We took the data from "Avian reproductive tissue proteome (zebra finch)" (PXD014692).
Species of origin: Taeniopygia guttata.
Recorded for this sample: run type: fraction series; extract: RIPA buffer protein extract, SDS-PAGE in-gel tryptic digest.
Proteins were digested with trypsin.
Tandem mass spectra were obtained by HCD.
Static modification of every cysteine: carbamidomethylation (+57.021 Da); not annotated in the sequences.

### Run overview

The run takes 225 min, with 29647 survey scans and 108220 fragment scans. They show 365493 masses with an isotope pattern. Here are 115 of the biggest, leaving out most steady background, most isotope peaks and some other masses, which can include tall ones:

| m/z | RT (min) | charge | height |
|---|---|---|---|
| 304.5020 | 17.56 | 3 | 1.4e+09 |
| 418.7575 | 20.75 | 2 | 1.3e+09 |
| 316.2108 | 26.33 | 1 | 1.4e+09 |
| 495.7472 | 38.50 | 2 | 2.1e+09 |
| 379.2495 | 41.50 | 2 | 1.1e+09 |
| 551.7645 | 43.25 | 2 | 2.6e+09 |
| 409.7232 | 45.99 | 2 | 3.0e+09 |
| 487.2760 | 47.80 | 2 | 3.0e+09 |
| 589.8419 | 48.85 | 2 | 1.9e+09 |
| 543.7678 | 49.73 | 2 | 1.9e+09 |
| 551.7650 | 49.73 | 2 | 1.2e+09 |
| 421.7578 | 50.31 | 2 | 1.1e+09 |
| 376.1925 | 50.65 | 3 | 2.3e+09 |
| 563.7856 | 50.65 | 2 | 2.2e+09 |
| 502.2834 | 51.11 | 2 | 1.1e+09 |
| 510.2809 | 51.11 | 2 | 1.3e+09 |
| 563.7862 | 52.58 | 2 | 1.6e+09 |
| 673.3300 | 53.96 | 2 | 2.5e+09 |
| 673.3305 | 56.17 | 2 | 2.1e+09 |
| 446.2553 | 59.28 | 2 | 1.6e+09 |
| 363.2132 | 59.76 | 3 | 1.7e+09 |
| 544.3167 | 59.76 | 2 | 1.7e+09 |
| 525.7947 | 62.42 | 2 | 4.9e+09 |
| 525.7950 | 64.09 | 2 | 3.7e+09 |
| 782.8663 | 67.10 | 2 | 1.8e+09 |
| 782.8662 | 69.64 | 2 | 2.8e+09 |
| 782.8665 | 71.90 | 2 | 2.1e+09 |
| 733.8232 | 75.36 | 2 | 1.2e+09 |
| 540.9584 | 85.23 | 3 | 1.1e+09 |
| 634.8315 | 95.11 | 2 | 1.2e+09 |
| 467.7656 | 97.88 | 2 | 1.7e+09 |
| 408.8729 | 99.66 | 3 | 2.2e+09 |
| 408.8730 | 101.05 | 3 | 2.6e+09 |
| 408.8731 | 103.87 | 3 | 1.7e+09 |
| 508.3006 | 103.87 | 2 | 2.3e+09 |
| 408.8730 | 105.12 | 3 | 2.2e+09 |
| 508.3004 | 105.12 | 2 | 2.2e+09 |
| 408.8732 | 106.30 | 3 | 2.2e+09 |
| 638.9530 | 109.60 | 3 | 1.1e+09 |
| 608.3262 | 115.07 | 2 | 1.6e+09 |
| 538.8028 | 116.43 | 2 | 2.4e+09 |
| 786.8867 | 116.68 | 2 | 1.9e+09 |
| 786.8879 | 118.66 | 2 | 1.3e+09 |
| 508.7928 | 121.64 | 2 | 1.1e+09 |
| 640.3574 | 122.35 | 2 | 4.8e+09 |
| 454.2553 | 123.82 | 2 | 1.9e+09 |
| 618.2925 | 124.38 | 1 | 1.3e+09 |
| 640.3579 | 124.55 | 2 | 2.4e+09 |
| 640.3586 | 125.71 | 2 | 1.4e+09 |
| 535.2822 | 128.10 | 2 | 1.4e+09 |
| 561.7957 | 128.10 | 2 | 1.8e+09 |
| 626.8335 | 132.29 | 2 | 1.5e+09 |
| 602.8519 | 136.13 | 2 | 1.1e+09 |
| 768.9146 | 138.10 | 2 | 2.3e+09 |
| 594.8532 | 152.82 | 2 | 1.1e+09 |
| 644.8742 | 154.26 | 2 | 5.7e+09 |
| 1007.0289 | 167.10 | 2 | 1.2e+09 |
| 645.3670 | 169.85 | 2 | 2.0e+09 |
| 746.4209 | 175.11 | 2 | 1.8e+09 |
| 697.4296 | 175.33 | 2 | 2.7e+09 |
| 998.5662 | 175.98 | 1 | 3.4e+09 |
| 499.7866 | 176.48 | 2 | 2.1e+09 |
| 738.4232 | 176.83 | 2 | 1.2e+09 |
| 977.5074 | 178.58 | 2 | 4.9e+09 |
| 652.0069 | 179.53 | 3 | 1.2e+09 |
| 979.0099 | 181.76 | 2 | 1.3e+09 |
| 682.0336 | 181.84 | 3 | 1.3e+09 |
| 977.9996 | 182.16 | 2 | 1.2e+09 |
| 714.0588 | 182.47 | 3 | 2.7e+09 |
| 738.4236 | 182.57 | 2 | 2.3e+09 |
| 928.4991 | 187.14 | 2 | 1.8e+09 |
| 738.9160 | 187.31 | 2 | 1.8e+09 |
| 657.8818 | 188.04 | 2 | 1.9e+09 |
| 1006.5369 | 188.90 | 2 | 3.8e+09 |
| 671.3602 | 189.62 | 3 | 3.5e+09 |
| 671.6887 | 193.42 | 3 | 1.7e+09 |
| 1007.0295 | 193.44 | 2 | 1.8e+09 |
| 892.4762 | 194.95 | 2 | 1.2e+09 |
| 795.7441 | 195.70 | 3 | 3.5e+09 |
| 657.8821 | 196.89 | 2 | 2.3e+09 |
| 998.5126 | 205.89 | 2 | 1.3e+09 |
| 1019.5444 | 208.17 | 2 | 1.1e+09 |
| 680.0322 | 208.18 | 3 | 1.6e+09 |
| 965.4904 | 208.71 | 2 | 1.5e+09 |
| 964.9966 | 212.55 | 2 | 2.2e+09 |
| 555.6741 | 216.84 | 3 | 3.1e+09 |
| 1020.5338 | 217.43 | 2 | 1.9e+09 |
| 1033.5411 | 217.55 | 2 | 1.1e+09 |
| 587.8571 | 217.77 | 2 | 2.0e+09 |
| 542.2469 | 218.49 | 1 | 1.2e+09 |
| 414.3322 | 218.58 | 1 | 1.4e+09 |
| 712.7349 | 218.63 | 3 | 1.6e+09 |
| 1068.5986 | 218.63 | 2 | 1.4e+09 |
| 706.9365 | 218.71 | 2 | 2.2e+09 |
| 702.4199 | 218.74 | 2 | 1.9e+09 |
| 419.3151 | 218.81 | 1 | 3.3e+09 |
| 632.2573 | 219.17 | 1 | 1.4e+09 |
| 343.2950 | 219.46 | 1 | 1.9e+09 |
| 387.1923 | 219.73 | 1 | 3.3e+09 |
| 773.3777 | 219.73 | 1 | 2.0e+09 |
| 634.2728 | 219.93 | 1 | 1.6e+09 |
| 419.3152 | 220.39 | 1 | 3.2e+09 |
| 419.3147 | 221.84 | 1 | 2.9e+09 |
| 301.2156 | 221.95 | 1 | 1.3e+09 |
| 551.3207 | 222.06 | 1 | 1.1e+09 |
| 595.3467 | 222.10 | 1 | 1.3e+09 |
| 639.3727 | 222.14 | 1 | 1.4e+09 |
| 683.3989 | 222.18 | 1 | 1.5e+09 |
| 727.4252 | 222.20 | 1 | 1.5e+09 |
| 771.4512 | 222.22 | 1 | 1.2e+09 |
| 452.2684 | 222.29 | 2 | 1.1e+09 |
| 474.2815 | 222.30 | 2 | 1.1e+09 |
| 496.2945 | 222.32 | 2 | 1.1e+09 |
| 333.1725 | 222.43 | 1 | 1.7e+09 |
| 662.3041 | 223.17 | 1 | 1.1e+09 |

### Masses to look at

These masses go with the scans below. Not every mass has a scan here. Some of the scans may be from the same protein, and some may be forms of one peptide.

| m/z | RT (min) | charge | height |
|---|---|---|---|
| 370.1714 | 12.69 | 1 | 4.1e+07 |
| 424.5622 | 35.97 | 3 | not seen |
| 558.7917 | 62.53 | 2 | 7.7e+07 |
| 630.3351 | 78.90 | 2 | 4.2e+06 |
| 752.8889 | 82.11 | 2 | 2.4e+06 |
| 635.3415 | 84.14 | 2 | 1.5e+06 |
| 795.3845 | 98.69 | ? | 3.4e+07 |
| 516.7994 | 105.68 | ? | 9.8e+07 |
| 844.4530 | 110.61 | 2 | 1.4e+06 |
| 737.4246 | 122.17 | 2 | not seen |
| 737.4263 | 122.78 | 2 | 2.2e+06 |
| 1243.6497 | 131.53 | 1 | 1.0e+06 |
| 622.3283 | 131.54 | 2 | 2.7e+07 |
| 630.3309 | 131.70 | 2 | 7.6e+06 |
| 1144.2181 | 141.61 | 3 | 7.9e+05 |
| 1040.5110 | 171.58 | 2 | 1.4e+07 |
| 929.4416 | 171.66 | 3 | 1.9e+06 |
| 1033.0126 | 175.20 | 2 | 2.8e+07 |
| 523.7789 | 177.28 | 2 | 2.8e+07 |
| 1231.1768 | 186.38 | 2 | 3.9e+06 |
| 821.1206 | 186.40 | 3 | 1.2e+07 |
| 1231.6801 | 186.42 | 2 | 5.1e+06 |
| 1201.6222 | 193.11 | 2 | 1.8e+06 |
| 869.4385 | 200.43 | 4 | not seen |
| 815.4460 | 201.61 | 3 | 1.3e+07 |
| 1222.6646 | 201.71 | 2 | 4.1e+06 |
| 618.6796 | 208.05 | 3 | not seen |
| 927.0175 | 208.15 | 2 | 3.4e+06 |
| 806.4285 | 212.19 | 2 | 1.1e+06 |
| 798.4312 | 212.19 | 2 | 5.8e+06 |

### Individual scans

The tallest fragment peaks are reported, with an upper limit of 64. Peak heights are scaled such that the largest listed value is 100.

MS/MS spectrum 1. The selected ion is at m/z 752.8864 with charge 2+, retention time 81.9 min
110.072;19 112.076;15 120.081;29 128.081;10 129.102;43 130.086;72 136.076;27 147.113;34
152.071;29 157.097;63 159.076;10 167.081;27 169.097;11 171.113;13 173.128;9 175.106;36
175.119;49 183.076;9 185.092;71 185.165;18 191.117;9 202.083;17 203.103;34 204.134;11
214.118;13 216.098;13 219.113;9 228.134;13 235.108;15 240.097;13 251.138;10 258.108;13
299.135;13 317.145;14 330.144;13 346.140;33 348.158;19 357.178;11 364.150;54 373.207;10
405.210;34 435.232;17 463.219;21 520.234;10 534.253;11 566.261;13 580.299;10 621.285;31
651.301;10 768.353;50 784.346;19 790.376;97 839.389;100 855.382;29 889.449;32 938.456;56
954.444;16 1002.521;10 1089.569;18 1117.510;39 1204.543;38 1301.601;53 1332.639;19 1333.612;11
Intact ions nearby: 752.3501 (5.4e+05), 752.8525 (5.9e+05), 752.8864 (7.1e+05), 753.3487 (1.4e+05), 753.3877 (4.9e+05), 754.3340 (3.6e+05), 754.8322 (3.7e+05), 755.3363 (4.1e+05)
Proposed peptides: {"VSTGASIVPGIESCK": "90%"}
Marked peaks:
129.102 → y1-H2O
130.086 → y1-NH3
147.113 → y1
169.097 → b2-H2O
790.376 → y7
889.449 → y8
1002.521 → y9
1089.569 → y10

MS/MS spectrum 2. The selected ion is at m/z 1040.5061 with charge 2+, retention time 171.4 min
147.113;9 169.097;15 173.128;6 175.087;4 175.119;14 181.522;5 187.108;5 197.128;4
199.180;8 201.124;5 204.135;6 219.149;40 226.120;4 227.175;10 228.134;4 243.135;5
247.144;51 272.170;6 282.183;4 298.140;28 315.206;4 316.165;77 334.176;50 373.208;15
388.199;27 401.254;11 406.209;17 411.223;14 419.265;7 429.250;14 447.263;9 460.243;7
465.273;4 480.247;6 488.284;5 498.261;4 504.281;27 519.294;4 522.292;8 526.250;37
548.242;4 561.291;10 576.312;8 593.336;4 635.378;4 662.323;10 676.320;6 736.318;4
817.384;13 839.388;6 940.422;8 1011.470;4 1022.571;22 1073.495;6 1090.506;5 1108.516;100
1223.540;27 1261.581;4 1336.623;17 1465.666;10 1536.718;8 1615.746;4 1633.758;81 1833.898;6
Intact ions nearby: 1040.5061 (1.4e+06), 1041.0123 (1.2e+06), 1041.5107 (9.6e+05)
Proposed peptides: {"FVSLPAELDPATYDTSPEK": "99%"}
Marked peaks:
147.113 → y1
169.097 → int(PA)
173.128 → int(SL-CO)
187.108 → int(VS)
201.124 → int(SL)
219.149 → a2
243.135 → int(EL)
247.144 → b2
282.183 → int(LPA)
298.140 → int(PAE)
316.165 → b3-H2O
334.176 → b3
373.208 → y3
411.223 → int(LPAE)
419.265 → a4
429.250 → b4-H2O
447.263 → b4
460.243 → y4
526.250 → int(PAELD)
561.291 → y5
676.320 → y6
817.384 → y15^2
839.388 → y7
940.422 → y8
1011.470 → y9
1090.506 → y10-H2O
1108.516 → y10
1223.540 → y11
1336.623 → y12
1465.666 → y13
1536.718 → y14
1615.746 → y15-H2O
1633.758 → y15
1833.898 → y17

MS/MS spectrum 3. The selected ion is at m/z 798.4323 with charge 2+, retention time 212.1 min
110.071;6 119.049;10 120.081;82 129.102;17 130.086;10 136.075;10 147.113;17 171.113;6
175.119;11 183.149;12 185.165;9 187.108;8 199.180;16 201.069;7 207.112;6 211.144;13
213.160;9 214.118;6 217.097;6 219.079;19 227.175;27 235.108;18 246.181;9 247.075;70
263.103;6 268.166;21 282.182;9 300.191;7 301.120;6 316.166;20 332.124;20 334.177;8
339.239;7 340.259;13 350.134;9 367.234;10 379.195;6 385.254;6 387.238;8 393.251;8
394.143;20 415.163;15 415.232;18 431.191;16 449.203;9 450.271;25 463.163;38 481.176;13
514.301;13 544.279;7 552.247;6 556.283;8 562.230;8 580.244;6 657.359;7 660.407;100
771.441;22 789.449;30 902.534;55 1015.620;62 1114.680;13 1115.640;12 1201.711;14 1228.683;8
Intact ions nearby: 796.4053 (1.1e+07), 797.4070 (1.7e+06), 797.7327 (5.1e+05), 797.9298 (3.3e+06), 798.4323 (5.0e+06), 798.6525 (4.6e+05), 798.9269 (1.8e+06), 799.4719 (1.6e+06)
Proposed peptides: {"MDFSVLLEPLGFVK selected as M+1": "99%"}
Marked peaks:
120.081 → Imm-F
129.102 → y1-H2O
130.086 → y1-NH3
147.113 → y1
171.113 → int(LG)
183.149 → int(PL-CO)
185.165 → int(VL-CO)
187.108 → int(SV)
199.180 → int(LL-CO)
207.112 → int(FS-CO)
211.144 → int(PL)
213.160 → int(VL)
217.097 → int(FS-H2O)
219.079 → a2
227.175 → int(LL)
235.108 → int(FS)
246.181 → y2
247.075 → b2
263.103 → int(DF)
268.166 → int(PLG)
282.182 → int(SVL-H2O)
300.191 → int(SVL)
316.166 → int(FSV-H2O)
332.124 → int(DFS-H2O)
334.177 → int(FSV)
350.134 → int(DFS)
393.251 → y3
394.143 → b3
415.232 → int(PLGF)
449.203 → int(DFSV)
450.271 → y4
463.163 → b4-H2O
481.176 → b4
514.301 → int(PLGFV)
552.247 → a5
562.230 → b5-H2O
580.244 → b5
660.407 → y6
771.441 → y7-H2O
789.449 → y7
902.534 → y8
1015.620 → y9
1114.680 → y10
1201.711 → y11

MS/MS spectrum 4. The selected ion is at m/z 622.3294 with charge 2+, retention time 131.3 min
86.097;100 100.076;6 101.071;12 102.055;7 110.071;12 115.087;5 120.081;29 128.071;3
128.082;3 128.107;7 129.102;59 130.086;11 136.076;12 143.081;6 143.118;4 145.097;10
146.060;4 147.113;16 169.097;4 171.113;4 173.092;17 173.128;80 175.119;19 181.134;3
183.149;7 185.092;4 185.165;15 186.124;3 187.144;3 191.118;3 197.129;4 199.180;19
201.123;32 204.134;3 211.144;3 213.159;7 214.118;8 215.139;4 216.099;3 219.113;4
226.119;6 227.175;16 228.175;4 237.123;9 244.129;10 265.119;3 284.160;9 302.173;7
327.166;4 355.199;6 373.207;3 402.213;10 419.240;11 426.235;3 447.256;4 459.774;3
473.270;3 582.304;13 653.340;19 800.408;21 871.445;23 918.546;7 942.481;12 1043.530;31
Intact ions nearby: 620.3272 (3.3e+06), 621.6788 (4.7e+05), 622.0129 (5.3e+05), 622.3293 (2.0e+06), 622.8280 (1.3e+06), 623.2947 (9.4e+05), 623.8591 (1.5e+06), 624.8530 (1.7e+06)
Proposed peptides: {"TVTAAFAYPFR": "99%"}
Marked peaks:
115.087 → int(AA-CO)
120.081 → Imm-F
136.076 → Imm-Y
143.081 → int(AA)
145.097 → int(TA-CO)
173.092 → int(TA)
173.128 → a2
175.119 → y1
191.118 → int(AF-CO)
201.123 → b2
219.113 → int(AF)
226.119 → int(TAA-H2O)
244.129 → int(TAA)
284.160 → b3-H2O
302.173 → b3
355.199 → b4-H2O
373.207 → b4
402.213 → y3-NH3
419.240 → y3
426.235 → b5-H2O
582.304 → y4
653.340 → y5
800.408 → y6
871.445 → y7
942.481 → y8
1043.530 → y9

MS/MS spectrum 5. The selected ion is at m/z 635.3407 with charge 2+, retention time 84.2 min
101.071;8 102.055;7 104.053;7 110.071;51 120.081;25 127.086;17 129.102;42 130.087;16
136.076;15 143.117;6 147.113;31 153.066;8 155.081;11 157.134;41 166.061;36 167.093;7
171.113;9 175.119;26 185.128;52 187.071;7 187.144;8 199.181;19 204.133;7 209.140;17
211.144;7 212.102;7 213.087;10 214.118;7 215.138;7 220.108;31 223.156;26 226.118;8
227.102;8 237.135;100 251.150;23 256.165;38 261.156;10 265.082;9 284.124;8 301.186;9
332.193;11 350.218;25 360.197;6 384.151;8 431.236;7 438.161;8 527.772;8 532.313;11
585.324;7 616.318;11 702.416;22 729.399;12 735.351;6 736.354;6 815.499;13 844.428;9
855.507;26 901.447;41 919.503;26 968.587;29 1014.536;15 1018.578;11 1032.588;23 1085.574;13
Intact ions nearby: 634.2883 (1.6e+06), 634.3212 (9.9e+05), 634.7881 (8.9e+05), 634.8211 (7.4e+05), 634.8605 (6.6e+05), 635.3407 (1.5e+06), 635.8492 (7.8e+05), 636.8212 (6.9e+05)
Proposed peptides: {"GPNDALGISIAGGK": "90%"}
Marked peaks:
127.086 → a2
129.102 → y1-H2O
130.087 → y1-NH3
147.113 → y1
155.081 → b2
204.133 → y2
261.156 → y3
332.193 → y4
384.151 → b4
438.161 → b5-NH3
532.313 → y6
702.416 → y8
815.499 → y9
Likely interfering peptide: ALALGDLNAAGQR, 2+, precursor 635.35. Ions: y1 175.119, b2 185.128, b3 256.165, y3 360.197, y4 431.236, y6 616.318, y7 729.399, y8 844.428, y9 901.447, y10 1014.536, y11 1085.574

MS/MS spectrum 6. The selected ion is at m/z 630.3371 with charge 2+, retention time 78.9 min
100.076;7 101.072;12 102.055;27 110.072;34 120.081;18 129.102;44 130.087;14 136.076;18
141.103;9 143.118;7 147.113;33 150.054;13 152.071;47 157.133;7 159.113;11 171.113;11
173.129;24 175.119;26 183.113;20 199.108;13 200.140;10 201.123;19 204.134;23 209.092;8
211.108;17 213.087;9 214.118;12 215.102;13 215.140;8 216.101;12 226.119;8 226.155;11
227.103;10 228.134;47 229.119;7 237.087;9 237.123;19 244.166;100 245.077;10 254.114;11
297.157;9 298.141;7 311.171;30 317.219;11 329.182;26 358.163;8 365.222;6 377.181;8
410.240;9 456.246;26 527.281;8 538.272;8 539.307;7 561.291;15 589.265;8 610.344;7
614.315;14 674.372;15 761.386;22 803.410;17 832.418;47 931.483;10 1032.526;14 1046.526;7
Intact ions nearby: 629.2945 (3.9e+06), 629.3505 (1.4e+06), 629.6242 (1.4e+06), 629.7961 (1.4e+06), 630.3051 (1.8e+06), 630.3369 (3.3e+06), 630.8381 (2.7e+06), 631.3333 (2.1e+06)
Proposed peptides: {"LNTVAFSAPDPK": "99%"}
Marked peaks:
120.081 → Imm-F
129.102 → y1-H2O
130.087 → y1-NH3
143.118 → int(VA-CO)
147.113 → y1
171.113 → int(VA)
173.129 → int(TV-CO)
183.113 → int(TV-H2O)
200.140 → a2
201.123 → int(TV)
211.108 → b2-NH3
213.087 → int(PD)
226.155 → y2-H2O
228.134 → b2
244.166 → y2
311.171 → b3-H2O
329.182 → b3
377.181 → int(AFSA)
410.240 → b4-H2O
456.246 → y4
527.281 → y5
614.315 → y6
761.386 → y7
832.418 → y8
931.483 → y9
1032.526 → y10

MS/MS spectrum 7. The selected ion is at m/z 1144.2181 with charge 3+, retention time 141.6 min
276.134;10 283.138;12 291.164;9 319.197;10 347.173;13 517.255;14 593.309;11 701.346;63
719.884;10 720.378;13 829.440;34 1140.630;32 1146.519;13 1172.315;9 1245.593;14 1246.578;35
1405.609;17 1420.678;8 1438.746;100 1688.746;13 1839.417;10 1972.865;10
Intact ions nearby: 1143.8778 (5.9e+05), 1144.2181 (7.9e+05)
Proposed peptides: no confident match

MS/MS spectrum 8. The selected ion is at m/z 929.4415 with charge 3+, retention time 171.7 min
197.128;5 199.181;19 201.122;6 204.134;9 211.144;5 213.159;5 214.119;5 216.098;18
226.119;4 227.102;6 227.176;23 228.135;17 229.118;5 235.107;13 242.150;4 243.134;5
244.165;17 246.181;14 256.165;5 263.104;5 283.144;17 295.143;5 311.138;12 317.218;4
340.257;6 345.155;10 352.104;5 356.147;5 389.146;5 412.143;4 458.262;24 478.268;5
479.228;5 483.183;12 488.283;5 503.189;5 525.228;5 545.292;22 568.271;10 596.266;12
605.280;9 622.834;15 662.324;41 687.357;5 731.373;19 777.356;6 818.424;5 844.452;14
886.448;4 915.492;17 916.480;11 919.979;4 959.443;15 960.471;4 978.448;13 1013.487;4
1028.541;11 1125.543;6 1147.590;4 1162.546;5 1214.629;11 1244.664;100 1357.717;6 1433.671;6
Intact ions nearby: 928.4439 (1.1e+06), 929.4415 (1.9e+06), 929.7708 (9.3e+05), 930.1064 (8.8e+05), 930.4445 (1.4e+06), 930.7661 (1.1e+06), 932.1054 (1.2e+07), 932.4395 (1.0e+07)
Proposed peptides: {"VKPEEDFNPEEEEGELALWSPDVK": "90%"}
Marked peaks:
211.144 → b2-NH3
246.181 → y2
458.262 → y4
545.292 → y5
731.373 → y6
844.452 → y7
915.492 → y8
959.443 → b8
1214.629 → y11

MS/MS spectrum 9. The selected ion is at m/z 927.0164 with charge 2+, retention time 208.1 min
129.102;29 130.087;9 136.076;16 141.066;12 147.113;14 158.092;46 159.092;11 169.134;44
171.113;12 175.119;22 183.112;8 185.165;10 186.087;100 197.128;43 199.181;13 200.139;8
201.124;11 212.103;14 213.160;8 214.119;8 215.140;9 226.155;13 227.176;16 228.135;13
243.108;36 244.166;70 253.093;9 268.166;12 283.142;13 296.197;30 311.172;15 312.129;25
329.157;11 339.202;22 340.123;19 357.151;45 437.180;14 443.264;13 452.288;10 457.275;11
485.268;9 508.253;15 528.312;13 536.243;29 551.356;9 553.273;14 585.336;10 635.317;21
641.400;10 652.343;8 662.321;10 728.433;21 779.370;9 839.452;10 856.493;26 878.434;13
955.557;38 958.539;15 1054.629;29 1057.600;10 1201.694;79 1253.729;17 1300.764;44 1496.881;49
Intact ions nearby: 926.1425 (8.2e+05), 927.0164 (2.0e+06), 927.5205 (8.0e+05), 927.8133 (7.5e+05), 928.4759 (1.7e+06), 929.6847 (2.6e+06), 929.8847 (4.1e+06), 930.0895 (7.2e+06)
Proposed peptides: {"NAGNPVVFVVQSLANVPK": "99%"}
Marked peaks:
129.102 → y1-H2O
130.087 → y1-NH3
147.113 → y1
158.092 → a2
169.134 → int(PV-CO)
183.112 → int(SL-H2O)
186.087 → b2
197.128 → int(PV)
200.139 → int(VQ-CO)
201.124 → int(SL)
212.103 → int(NP)
214.119 → int(NV)
226.155 → y2-H2O
228.135 → int(VQ)
243.108 → b3
244.166 → y2
296.197 → int(PVV)
311.172 → int(NPV)
329.157 → a4
340.123 → b4-NH3
357.151 → b4
437.180 → b5-NH3
443.264 → int(PVVF)
457.275 → y4
528.312 → y5
536.243 → b6-NH3
553.273 → b6
635.317 → b7-NH3
641.400 → y6
652.343 → b7
728.433 → y7
856.493 → y8
955.557 → y9
1054.629 → y10
1201.694 → y11
1300.764 → y12
1496.881 → y14

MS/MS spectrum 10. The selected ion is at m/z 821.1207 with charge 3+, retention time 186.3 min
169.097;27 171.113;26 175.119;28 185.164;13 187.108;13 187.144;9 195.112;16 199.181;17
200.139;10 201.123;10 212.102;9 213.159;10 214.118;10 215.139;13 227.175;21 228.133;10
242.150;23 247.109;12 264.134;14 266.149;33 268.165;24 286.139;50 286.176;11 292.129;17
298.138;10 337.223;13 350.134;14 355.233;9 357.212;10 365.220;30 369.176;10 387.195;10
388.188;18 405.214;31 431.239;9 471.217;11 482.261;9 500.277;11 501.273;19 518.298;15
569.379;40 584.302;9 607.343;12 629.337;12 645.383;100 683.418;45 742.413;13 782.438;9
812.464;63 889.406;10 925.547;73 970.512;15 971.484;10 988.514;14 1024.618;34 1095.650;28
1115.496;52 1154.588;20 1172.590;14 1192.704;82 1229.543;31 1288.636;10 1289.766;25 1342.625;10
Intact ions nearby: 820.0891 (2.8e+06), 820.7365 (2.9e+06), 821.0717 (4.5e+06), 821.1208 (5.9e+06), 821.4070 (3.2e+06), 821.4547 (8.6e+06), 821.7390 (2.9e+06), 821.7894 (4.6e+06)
Proposed peptides: {"QYLLQLNDPSPPAVIENPALIR": "99%"}
Marked peaks:
169.097 → int(PA)
171.113 → int(AV)
175.119 → y1
185.164 → int(VI-CO)
195.112 → int(PP)
199.181 → int(LL-CO)
200.139 → int(LN-CO)
212.102 → int(NP)
213.159 → int(VI)
227.175 → int(LL)
228.133 → int(LN)
242.150 → int(LQ)
264.134 → a2
266.149 → int(PPA)
268.165 → int(PAV)
292.129 → b2
355.233 → int(LLQ)
365.220 → int(PPAV)
388.188 → b3-NH3
405.214 → b3
471.217 → int(QLND)
501.273 → b4-NH3
518.298 → b4
569.379 → y5
607.343 → int(PPAVIE)
629.337 → b5-NH3
645.383 → y12^2
683.418 → y6
742.413 → b6-NH3
812.464 → y7
925.547 → y8
971.484 → b8-NH3
988.514 → b8
1024.618 → y9
1095.650 → y10
1154.588 → b10-H2O
1172.590 → b10
1192.704 → y11
1289.766 → y12

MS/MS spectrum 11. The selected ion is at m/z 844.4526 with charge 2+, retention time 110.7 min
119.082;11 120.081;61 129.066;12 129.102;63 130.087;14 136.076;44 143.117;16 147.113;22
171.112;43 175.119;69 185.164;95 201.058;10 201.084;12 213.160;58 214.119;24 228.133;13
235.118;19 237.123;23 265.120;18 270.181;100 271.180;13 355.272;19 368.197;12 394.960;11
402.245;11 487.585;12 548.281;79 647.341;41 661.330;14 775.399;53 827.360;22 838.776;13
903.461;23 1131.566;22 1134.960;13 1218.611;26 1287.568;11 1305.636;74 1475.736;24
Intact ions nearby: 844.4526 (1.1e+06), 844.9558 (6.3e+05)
Proposed peptides: {"VIGLSSDLQQVGSASAR": "99%"}
Marked peaks:
143.117 → int(IG-CO)
171.112 → int(IG)
175.119 → y1
185.164 → a2
213.160 → b2
228.133 → int(QV)
270.181 → b3
548.281 → y6
647.341 → y7
775.399 → y8
903.461 → y9
1131.566 → y11
1218.611 → y12
1305.636 → y13
1475.736 → y15

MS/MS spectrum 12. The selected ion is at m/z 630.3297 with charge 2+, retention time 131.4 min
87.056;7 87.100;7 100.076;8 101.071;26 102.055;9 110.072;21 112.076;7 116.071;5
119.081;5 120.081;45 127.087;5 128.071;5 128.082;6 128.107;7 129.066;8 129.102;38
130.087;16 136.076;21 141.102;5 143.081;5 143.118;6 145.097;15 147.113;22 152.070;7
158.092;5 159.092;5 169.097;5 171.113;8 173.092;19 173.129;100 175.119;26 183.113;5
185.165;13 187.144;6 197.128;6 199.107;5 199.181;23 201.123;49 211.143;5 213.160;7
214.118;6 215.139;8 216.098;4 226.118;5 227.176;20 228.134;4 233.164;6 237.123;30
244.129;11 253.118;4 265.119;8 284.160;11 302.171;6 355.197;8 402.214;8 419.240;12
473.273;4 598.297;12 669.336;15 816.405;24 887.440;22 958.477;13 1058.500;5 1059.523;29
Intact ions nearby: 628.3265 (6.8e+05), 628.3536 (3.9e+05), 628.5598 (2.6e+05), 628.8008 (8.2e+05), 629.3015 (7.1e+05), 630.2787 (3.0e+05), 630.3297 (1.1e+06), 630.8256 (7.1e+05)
Proposed peptides: none found

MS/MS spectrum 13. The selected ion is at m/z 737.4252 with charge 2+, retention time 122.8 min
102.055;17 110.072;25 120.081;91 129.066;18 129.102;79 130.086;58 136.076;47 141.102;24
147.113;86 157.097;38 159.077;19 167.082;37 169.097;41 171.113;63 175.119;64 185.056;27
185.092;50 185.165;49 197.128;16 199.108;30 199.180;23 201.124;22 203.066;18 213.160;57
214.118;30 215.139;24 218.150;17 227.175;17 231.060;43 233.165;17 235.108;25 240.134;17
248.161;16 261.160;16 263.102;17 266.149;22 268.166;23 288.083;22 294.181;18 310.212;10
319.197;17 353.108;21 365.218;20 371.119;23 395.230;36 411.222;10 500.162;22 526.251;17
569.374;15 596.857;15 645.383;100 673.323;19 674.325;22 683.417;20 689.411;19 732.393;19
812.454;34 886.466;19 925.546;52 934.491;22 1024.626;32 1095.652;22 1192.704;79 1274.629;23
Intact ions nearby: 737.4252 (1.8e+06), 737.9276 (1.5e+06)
Compared with scan 10, the neutral mass is about 987.50 Da lighter. Shared peaks include scan 10's y1, y5, y6, y7, y8, y10, y11 and y12^2. Moved by the same mass: scan 10's b10 to 185.092 (b2 here).
Proposed peptides: {"PSPPAVIENPALIR": "99%"}
Marked peaks:
102.055 → Imm-E
157.097 → a2
167.082 → b2-H2O
175.119 → y1
185.092 → b2
266.149 → int(PPA)
268.166 → int(PAV)
365.218 → int(PPAV)
569.374 → y5
596.857 → y11^2
645.383 → y12^2
683.417 → y6
812.454 → y7
925.546 → y8
1095.652 → y10
1192.704 → y11

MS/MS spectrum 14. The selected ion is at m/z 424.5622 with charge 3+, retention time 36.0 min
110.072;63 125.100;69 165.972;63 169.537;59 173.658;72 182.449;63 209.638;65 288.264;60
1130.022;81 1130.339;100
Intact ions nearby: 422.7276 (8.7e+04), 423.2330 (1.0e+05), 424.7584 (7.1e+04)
Proposed peptides: no peptide assigned

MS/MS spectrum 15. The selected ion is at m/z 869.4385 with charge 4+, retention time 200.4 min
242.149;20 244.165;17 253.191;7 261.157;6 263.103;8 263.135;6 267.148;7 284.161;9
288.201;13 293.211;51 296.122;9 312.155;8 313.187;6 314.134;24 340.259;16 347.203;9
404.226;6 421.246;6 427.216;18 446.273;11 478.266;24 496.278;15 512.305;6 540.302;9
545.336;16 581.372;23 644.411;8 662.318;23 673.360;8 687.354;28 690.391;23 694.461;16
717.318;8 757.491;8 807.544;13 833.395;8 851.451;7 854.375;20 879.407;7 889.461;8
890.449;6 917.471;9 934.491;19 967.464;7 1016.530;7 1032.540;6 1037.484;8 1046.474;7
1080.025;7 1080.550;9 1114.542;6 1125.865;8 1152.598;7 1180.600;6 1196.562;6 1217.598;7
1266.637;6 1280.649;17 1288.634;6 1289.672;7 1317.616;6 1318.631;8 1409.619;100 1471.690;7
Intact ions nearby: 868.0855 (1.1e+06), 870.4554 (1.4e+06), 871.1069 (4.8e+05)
Proposed peptides: {"VSPSEIILGWYATGHDITEHSVLIHEYYSR selected as M+2": "90%"}
Marked peaks:
284.161 → b3
717.318 → y5
854.375 → y6
967.464 → y7
1080.550 → y8
1114.542 → y19^2
1266.637 → y10
1317.616 → y22^2

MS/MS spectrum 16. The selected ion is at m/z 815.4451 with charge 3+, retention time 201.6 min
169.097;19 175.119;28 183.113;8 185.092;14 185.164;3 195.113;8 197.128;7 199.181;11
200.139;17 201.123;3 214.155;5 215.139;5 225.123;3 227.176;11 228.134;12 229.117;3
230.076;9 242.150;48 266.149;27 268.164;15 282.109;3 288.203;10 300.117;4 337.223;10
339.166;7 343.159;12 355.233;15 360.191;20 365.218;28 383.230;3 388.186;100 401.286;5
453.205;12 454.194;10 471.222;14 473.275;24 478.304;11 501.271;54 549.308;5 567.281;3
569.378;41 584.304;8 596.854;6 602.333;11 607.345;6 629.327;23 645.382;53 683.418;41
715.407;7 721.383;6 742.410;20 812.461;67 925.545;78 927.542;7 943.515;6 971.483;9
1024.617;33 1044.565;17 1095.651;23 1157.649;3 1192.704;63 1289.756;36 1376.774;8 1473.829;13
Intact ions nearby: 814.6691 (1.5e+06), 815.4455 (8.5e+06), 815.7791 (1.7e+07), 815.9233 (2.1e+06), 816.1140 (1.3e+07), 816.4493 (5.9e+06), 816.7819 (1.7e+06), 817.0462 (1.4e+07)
Compared with scan 10, this peptide measures about 17.03 Da lighter. The peaks in common include scan 10's y6, y7, y8, y9, y10, y11, y12 and y12^2. Moved by the same mass: scan 10's b3 to 388.186, b4 to 501.271, b8 to 971.483.
Proposed peptides: {"(pyro)-QYLLQLNDPSPPAVIENPALIR": "99%"}
Marked peaks:
169.097 → int(PA)
175.119 → y1
185.092 → int(PS)
195.113 → int(PP)
199.181 → int(LL-CO)
200.139 → int(LN-CO)
214.155 → int(LQ-CO)
227.176 → int(LL)
228.134 → int(LN)
230.076 → int(ND)
242.150 → int(LQ)
266.149 → int(PPA)
268.164 → int(PAV)
282.109 → int(DPS-H2O)
288.203 → y2
300.117 → int(DPS)
343.159 → int(LND)
355.233 → int(LLQ)
360.191 → a3
365.218 → int(PPAV)
388.186 → b3
401.286 → y3
471.222 → int(QLND)
473.275 → a4
478.304 → int(PPAVI)
501.271 → b4
569.378 → y5
596.854 → y11^2
607.345 → int(PPAVIE)
629.327 → b5
645.382 → y12^2
683.418 → y6
742.410 → b6
812.461 → y7
925.545 → y8
971.483 → b8
1024.617 → y9
1095.651 → y10
1192.704 → y11
1289.756 → y12
1473.829 → y14

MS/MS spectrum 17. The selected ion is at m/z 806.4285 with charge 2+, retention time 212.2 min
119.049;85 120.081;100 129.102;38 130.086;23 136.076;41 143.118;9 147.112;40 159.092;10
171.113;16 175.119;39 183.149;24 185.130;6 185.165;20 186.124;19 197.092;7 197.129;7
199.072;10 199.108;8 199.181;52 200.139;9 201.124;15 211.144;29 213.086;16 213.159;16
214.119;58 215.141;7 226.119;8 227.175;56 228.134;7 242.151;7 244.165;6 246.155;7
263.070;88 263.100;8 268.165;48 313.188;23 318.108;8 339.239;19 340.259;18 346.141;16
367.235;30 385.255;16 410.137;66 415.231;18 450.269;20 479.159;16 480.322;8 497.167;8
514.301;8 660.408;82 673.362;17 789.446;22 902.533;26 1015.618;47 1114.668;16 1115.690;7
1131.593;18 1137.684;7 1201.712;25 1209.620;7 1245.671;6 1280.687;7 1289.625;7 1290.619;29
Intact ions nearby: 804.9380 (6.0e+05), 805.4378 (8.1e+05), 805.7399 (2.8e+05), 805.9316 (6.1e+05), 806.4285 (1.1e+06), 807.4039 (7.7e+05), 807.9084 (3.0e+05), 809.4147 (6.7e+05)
Proposed peptides: {"M(ox)DFSVLLEPLGFVK selected as M+1": "99%"}
Marked peaks:
120.081 → Imm-F
129.102 → y1-H2O
130.086 → y1-NH3
147.112 → y1
199.072 → b2-CH4SO
263.070 → b2
268.165 → int(PLG)
346.141 → b3-CH4SO
410.137 → b3
415.231 → int(PLGF)
450.269 → y4
479.159 → b4-H2O
497.167 → b4
514.301 → int(PLGFV)
660.408 → y6
789.446 → y7
902.533 → y8
1015.618 → y9
1114.668 → y10
1201.712 → y11

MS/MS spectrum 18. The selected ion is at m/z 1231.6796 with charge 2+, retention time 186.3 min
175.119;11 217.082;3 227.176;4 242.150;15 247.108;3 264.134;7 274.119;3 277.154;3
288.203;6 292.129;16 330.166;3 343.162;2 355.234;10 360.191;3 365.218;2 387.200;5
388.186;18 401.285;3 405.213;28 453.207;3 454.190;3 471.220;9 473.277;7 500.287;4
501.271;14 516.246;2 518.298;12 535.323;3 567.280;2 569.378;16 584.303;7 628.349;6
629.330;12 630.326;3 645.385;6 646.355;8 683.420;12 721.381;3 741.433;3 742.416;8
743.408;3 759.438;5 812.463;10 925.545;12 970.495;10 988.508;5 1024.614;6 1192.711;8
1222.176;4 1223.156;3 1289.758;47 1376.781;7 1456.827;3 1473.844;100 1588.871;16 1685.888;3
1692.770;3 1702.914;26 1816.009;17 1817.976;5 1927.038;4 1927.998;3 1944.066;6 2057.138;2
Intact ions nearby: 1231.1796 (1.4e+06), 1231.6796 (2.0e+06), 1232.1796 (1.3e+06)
Proposed peptides: {"QYLLQLNDPSPPAVIENPALIR selected as M+1": "99%"}
Marked peaks:
175.119 → y1
227.176 → int(LL)
242.150 → int(LQ)
264.134 → a2
274.119 → b2-H2O
277.154 → int(YL)
288.203 → y2
292.129 → b2
343.162 → int(LND)
355.234 → int(LLQ)
365.218 → int(PPAV)
387.200 → b3-H2O
388.186 → b3-NH3
401.285 → y3
405.213 → b3
471.220 → int(QLND)
500.287 → b4-H2O
501.271 → b4-NH3
518.298 → b4
569.378 → y5
628.349 → b5-H2O
629.330 → b5-NH3
645.385 → y12^2
646.355 → b5
683.420 → y6
741.433 → b6-H2O
742.416 → b6-NH3
759.438 → b6
812.463 → y7
925.545 → y8
970.495 → b8-H2O
988.508 → b8
1024.614 → y9
1192.711 → y11
1222.176 → precursor-H2O^2
1289.758 → y12
1376.781 → y13
1456.827 → y14-NH3
1473.844 → y14
1588.871 → y15
1685.888 → y16-NH3
1702.914 → y16
1816.009 → y17
1927.038 → y18-NH3
1944.066 → y18
2057.138 → y19

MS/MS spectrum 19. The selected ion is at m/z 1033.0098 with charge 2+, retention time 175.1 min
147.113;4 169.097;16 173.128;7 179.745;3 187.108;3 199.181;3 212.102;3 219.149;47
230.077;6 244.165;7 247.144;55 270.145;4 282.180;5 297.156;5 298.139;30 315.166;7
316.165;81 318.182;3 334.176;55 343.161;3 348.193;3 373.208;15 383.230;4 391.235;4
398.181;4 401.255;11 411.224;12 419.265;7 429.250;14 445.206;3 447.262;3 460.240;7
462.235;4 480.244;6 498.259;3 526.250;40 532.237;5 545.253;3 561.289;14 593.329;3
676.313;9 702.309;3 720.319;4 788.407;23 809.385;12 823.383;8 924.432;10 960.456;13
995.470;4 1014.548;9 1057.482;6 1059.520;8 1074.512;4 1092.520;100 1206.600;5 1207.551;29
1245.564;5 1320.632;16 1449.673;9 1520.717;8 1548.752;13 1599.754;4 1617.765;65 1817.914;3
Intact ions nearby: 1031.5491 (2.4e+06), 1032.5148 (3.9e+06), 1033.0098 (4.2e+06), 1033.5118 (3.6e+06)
Proposed peptides: {"FVSLPAELDPATFDTSPEK selected as M+1": "99%"}
Marked peaks:
147.113 → y1
169.097 → int(PA)
187.108 → int(VS)
219.149 → a2
247.144 → b2
270.145 → int(PAT)
282.180 → int(LPA)
298.139 → int(PAE)
316.165 → b3-H2O
334.176 → b3
373.208 → y3
411.224 → int(LPAE)
419.265 → a4
429.250 → b4-H2O
447.262 → b4
460.240 → y4
526.250 → int(PAELD)
532.237 → int(PATFD)
561.289 → y5
676.313 → y6
809.385 → y15^2
823.383 → y7
924.432 → y8
995.470 → y9
1074.512 → y10-H2O
1092.520 → y10
1207.551 → y11
1320.632 → y12
1449.673 → y13
1520.717 → y14
1599.754 → y15-H2O
1617.765 → y15

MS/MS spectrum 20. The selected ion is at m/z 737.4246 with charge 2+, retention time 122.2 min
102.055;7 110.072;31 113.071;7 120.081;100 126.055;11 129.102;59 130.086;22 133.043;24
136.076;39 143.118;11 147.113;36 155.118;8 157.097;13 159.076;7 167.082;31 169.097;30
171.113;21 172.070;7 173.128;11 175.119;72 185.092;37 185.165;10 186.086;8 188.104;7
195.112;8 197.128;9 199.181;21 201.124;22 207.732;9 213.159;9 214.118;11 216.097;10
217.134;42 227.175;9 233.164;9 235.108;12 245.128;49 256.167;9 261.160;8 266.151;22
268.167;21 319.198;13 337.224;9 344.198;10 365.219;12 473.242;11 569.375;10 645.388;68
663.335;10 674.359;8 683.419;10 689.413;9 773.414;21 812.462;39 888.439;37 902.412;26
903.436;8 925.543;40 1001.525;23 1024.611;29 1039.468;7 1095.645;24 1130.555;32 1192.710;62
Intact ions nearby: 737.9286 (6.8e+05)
The same precursor as scan 13. Shared peaks include that scan's y1, y5, y6, y7, y8, y10, y11 and y12^2.
Proposed peptides: {"PSPPAVIENPALIR": "99%"}
Marked peaks:
102.055 → Imm-E
157.097 → a2
167.082 → b2-H2O
175.119 → y1
185.092 → b2
266.151 → int(PPA)
268.167 → int(PAV)
365.219 → int(PPAV)
569.375 → y5
645.388 → y12^2
683.419 → y6
773.414 → b8-H2O
812.462 → y7
888.439 → b9-NH3
925.543 → y8
1024.611 → y9
1095.645 → y10
1192.710 → y11

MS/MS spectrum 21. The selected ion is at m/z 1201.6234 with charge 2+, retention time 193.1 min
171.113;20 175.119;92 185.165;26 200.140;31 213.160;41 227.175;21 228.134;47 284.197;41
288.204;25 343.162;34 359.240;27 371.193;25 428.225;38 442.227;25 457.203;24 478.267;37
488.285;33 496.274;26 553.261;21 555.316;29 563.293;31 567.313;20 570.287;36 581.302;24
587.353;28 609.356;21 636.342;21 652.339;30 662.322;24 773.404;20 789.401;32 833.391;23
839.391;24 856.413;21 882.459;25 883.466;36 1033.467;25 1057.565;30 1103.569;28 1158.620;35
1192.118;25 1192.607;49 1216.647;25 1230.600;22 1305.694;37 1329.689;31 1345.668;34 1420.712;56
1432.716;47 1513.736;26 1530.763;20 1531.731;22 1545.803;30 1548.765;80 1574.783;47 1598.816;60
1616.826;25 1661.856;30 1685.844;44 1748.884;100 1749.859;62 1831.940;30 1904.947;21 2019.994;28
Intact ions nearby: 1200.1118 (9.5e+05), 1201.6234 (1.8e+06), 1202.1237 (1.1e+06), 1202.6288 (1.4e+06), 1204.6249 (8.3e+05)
Proposed peptides: {"IVAVDGVSIQDFTNQEVVEALR": "90%"}
Marked peaks:
175.119 → y1
185.165 → a2
213.160 → b2
284.197 → b3
288.204 → y2
343.162 → int(AVDG)
359.240 → y3
371.193 → int(VDGV)
488.285 → y4
555.316 → b6
587.353 → y5
1057.565 → y9
1158.620 → y10
1305.694 → y11
1420.712 → y12
1530.763 → y13-H2O
1531.731 → y13-NH3
1548.765 → y13
1661.856 → y14
1748.884 → y15
1904.947 → y17
2019.994 → y18

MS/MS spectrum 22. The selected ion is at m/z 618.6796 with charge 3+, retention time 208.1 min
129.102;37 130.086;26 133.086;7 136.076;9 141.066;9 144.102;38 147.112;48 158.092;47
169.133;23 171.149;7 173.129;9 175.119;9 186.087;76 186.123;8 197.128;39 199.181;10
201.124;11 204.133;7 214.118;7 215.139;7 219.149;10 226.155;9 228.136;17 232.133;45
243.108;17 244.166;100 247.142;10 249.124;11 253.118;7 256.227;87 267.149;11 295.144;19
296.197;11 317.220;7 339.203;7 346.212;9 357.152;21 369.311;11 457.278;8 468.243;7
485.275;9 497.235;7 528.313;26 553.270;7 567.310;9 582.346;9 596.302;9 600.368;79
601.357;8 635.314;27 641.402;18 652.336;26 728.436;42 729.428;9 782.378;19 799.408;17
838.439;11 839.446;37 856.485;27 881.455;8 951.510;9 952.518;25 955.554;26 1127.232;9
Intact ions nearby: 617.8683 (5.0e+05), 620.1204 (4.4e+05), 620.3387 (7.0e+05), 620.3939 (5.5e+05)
Proposed peptides: {"NAGNPVVFVVQSLANVPK selected as M+1": "99%"}
Marked peaks:
129.102 → y1-H2O
130.086 → y1-NH3
147.112 → y1
158.092 → a2
169.133 → int(PV-CO)
173.129 → int(SL-CO)
186.087 → b2
186.123 → int(NV-CO)
197.128 → int(PV)
201.124 → int(SL)
214.118 → int(NV)
219.149 → int(VF-CO)
226.155 → y2-H2O
228.136 → int(VQ)
243.108 → b3
244.166 → y2
247.142 → int(VF)
296.197 → int(PVV)
346.212 → int(VVF)
357.152 → b4
457.278 → y4
528.313 → y5
553.270 → b6
601.357 → y11^2
635.314 → b7-NH3
641.402 → y6
652.336 → b7
728.436 → y7
782.378 → b8-NH3
799.408 → b8
839.446 → y8-NH3
856.485 → y8
881.455 → b9-NH3
955.554 → y9

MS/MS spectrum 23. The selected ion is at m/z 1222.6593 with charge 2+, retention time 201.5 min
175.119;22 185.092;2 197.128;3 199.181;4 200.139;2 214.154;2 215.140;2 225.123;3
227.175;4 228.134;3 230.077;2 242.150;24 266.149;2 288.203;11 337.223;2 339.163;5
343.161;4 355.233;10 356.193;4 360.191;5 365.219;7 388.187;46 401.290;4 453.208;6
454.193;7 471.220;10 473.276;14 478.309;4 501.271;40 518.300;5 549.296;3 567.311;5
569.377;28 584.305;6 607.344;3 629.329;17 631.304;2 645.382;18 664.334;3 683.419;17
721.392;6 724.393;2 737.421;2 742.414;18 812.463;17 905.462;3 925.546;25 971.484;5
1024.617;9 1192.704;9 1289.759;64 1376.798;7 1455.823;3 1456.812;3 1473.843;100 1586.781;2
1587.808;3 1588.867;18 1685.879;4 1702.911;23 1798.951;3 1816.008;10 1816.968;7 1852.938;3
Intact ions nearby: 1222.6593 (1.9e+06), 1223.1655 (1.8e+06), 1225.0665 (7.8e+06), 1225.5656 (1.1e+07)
The same neutral mass as scan 16, at another charge and at about the same time. The peaks in common include scan 16's y6, y7, y8, y9, y11, y12, y12^2 and y14.
Proposed peptides: {"(pyro)-QYLLQLNDPSPPAVIENPALIR": "99%"}
Marked peaks:
175.119 → y1
185.092 → int(PS)
199.181 → int(LL-CO)
200.139 → int(LN-CO)
214.154 → int(LQ-CO)
227.175 → int(LL)
228.134 → int(LN)
230.077 → int(ND)
242.150 → int(LQ)
266.149 → int(PPA)
288.203 → y2
343.161 → int(LND)
355.233 → int(LLQ)
356.193 → int(QLN)
360.191 → a3
365.219 → int(PPAV)
388.187 → b3
401.290 → y3
471.220 → int(QLND)
473.276 → a4
501.271 → b4
518.300 → int(YLLQ)
569.377 → y5
607.344 → int(PPAVIE)
629.329 → b5
645.382 → y12^2
683.419 → y6
737.421 → y14^2
742.414 → b6
812.463 → y7
925.546 → y8
971.484 → b8
1024.617 → y9
1192.704 → y11
1289.759 → y12
1376.798 → y13
1455.823 → y14-H2O
1456.812 → y14-NH3
1473.843 → y14
1588.867 → y15
1685.879 → y16-NH3
1702.911 → y16
1816.008 → y17

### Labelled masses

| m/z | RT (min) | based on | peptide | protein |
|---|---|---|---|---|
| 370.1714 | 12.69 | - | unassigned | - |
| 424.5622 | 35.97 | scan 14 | unassigned | - |
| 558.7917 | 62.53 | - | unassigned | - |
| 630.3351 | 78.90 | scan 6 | LNTVAFSAPDPK | Synaptophysin like 1 (H0YXV5) |
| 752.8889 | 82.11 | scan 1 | VSTGASIVPGIESCK | Synaptophysin like 1 (H0YXV5) |
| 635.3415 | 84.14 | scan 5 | GPNDALGISIAGGK | PATJ |
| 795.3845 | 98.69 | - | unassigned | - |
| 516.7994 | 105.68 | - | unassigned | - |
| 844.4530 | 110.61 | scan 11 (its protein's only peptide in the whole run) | VIGLSSDLQQVGSASAR | EIF3F (rests on one peptide) |
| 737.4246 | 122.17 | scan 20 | PSPPAVIENPALIR | NDUFB4 |
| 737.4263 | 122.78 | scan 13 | PSPPAVIENPALIR | NDUFB4 |
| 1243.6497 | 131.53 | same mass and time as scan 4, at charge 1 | TVTAAFAYPFR | Synaptophysin like 1 (H0YXV5) |
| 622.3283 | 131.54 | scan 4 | TVTAAFAYPFR | Synaptophysin like 1 (H0YXV5) |
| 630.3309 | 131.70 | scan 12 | unassigned | - |
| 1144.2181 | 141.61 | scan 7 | unassigned | - |
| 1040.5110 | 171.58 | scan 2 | FVSLPAELDPATYDTSPEK | a variant or close relative of NDUFB4 |
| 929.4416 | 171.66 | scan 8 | VKPEEDFNPEEEEGELALWSPDVK | PATJ |
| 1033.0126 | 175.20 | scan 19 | FVSLPAELDPATFDTSPEK selected as M+1 | NDUFB4 |
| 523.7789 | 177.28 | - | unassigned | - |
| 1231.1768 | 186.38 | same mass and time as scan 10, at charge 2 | QYLLQLNDPSPPAVIENPALIR | NDUFB4 |
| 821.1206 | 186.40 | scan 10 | QYLLQLNDPSPPAVIENPALIR | NDUFB4 |
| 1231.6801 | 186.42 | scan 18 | QYLLQLNDPSPPAVIENPALIR selected as M+1 | NDUFB4 |
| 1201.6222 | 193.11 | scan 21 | IVAVDGVSIQDFTNQEVVEALR | PATJ |
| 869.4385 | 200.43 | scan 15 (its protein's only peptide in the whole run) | VSPSEIILGWYATGHDITEHSVLIHEYYSR selected as M+2 | EIF3F (rests on one peptide) |
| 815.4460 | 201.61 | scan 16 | (pyro)-QYLLQLNDPSPPAVIENPALIR | NDUFB4 |
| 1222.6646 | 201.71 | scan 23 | (pyro)-QYLLQLNDPSPPAVIENPALIR | NDUFB4 |
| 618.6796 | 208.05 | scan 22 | NAGNPVVFVVQSLANVPK selected as M+1 | PATJ |
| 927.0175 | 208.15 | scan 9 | NAGNPVVFVVQSLANVPK | PATJ |
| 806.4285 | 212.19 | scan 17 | M(ox)DFSVLLEPLGFVK selected as M+1 | Synaptophysin like 1 (H0YXV5) |
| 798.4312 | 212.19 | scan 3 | MDFSVLLEPLGFVK selected as M+1 | Synaptophysin like 1 (H0YXV5) |

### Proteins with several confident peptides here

- Scans 1, 3, 4, 6 and 17: 4 peptides of Synaptophysin like 1 (H0YXV5). These scans cover residues 6-19, 53-75 and 159-173 of its 232 residues.
- Scans 2, 10, 13, 16, 18, 19, 20 and 23: 4 peptides of NADH dehydrogenase [ubiquinone] 1 beta subcomplex subunit 4 (NDUFB4, H0ZT24) or of its close relatives.
- Scans 5, 8, 9, 21 and 22: 4 peptides of PATJ crumbs cell polarity complex component (PATJ, A0A674HCQ6). These scans cover residues 411-432, 605-628, 1047-1064 and 1614-1627 of its 1813 residues.
- Scans 11 and 15: 2 peptides of Eukaryotic translation initiation factor 3 subunit F (EIF3F, H0Z9R9). These scans cover residues 188-217 and 287-303 of its 382 residues.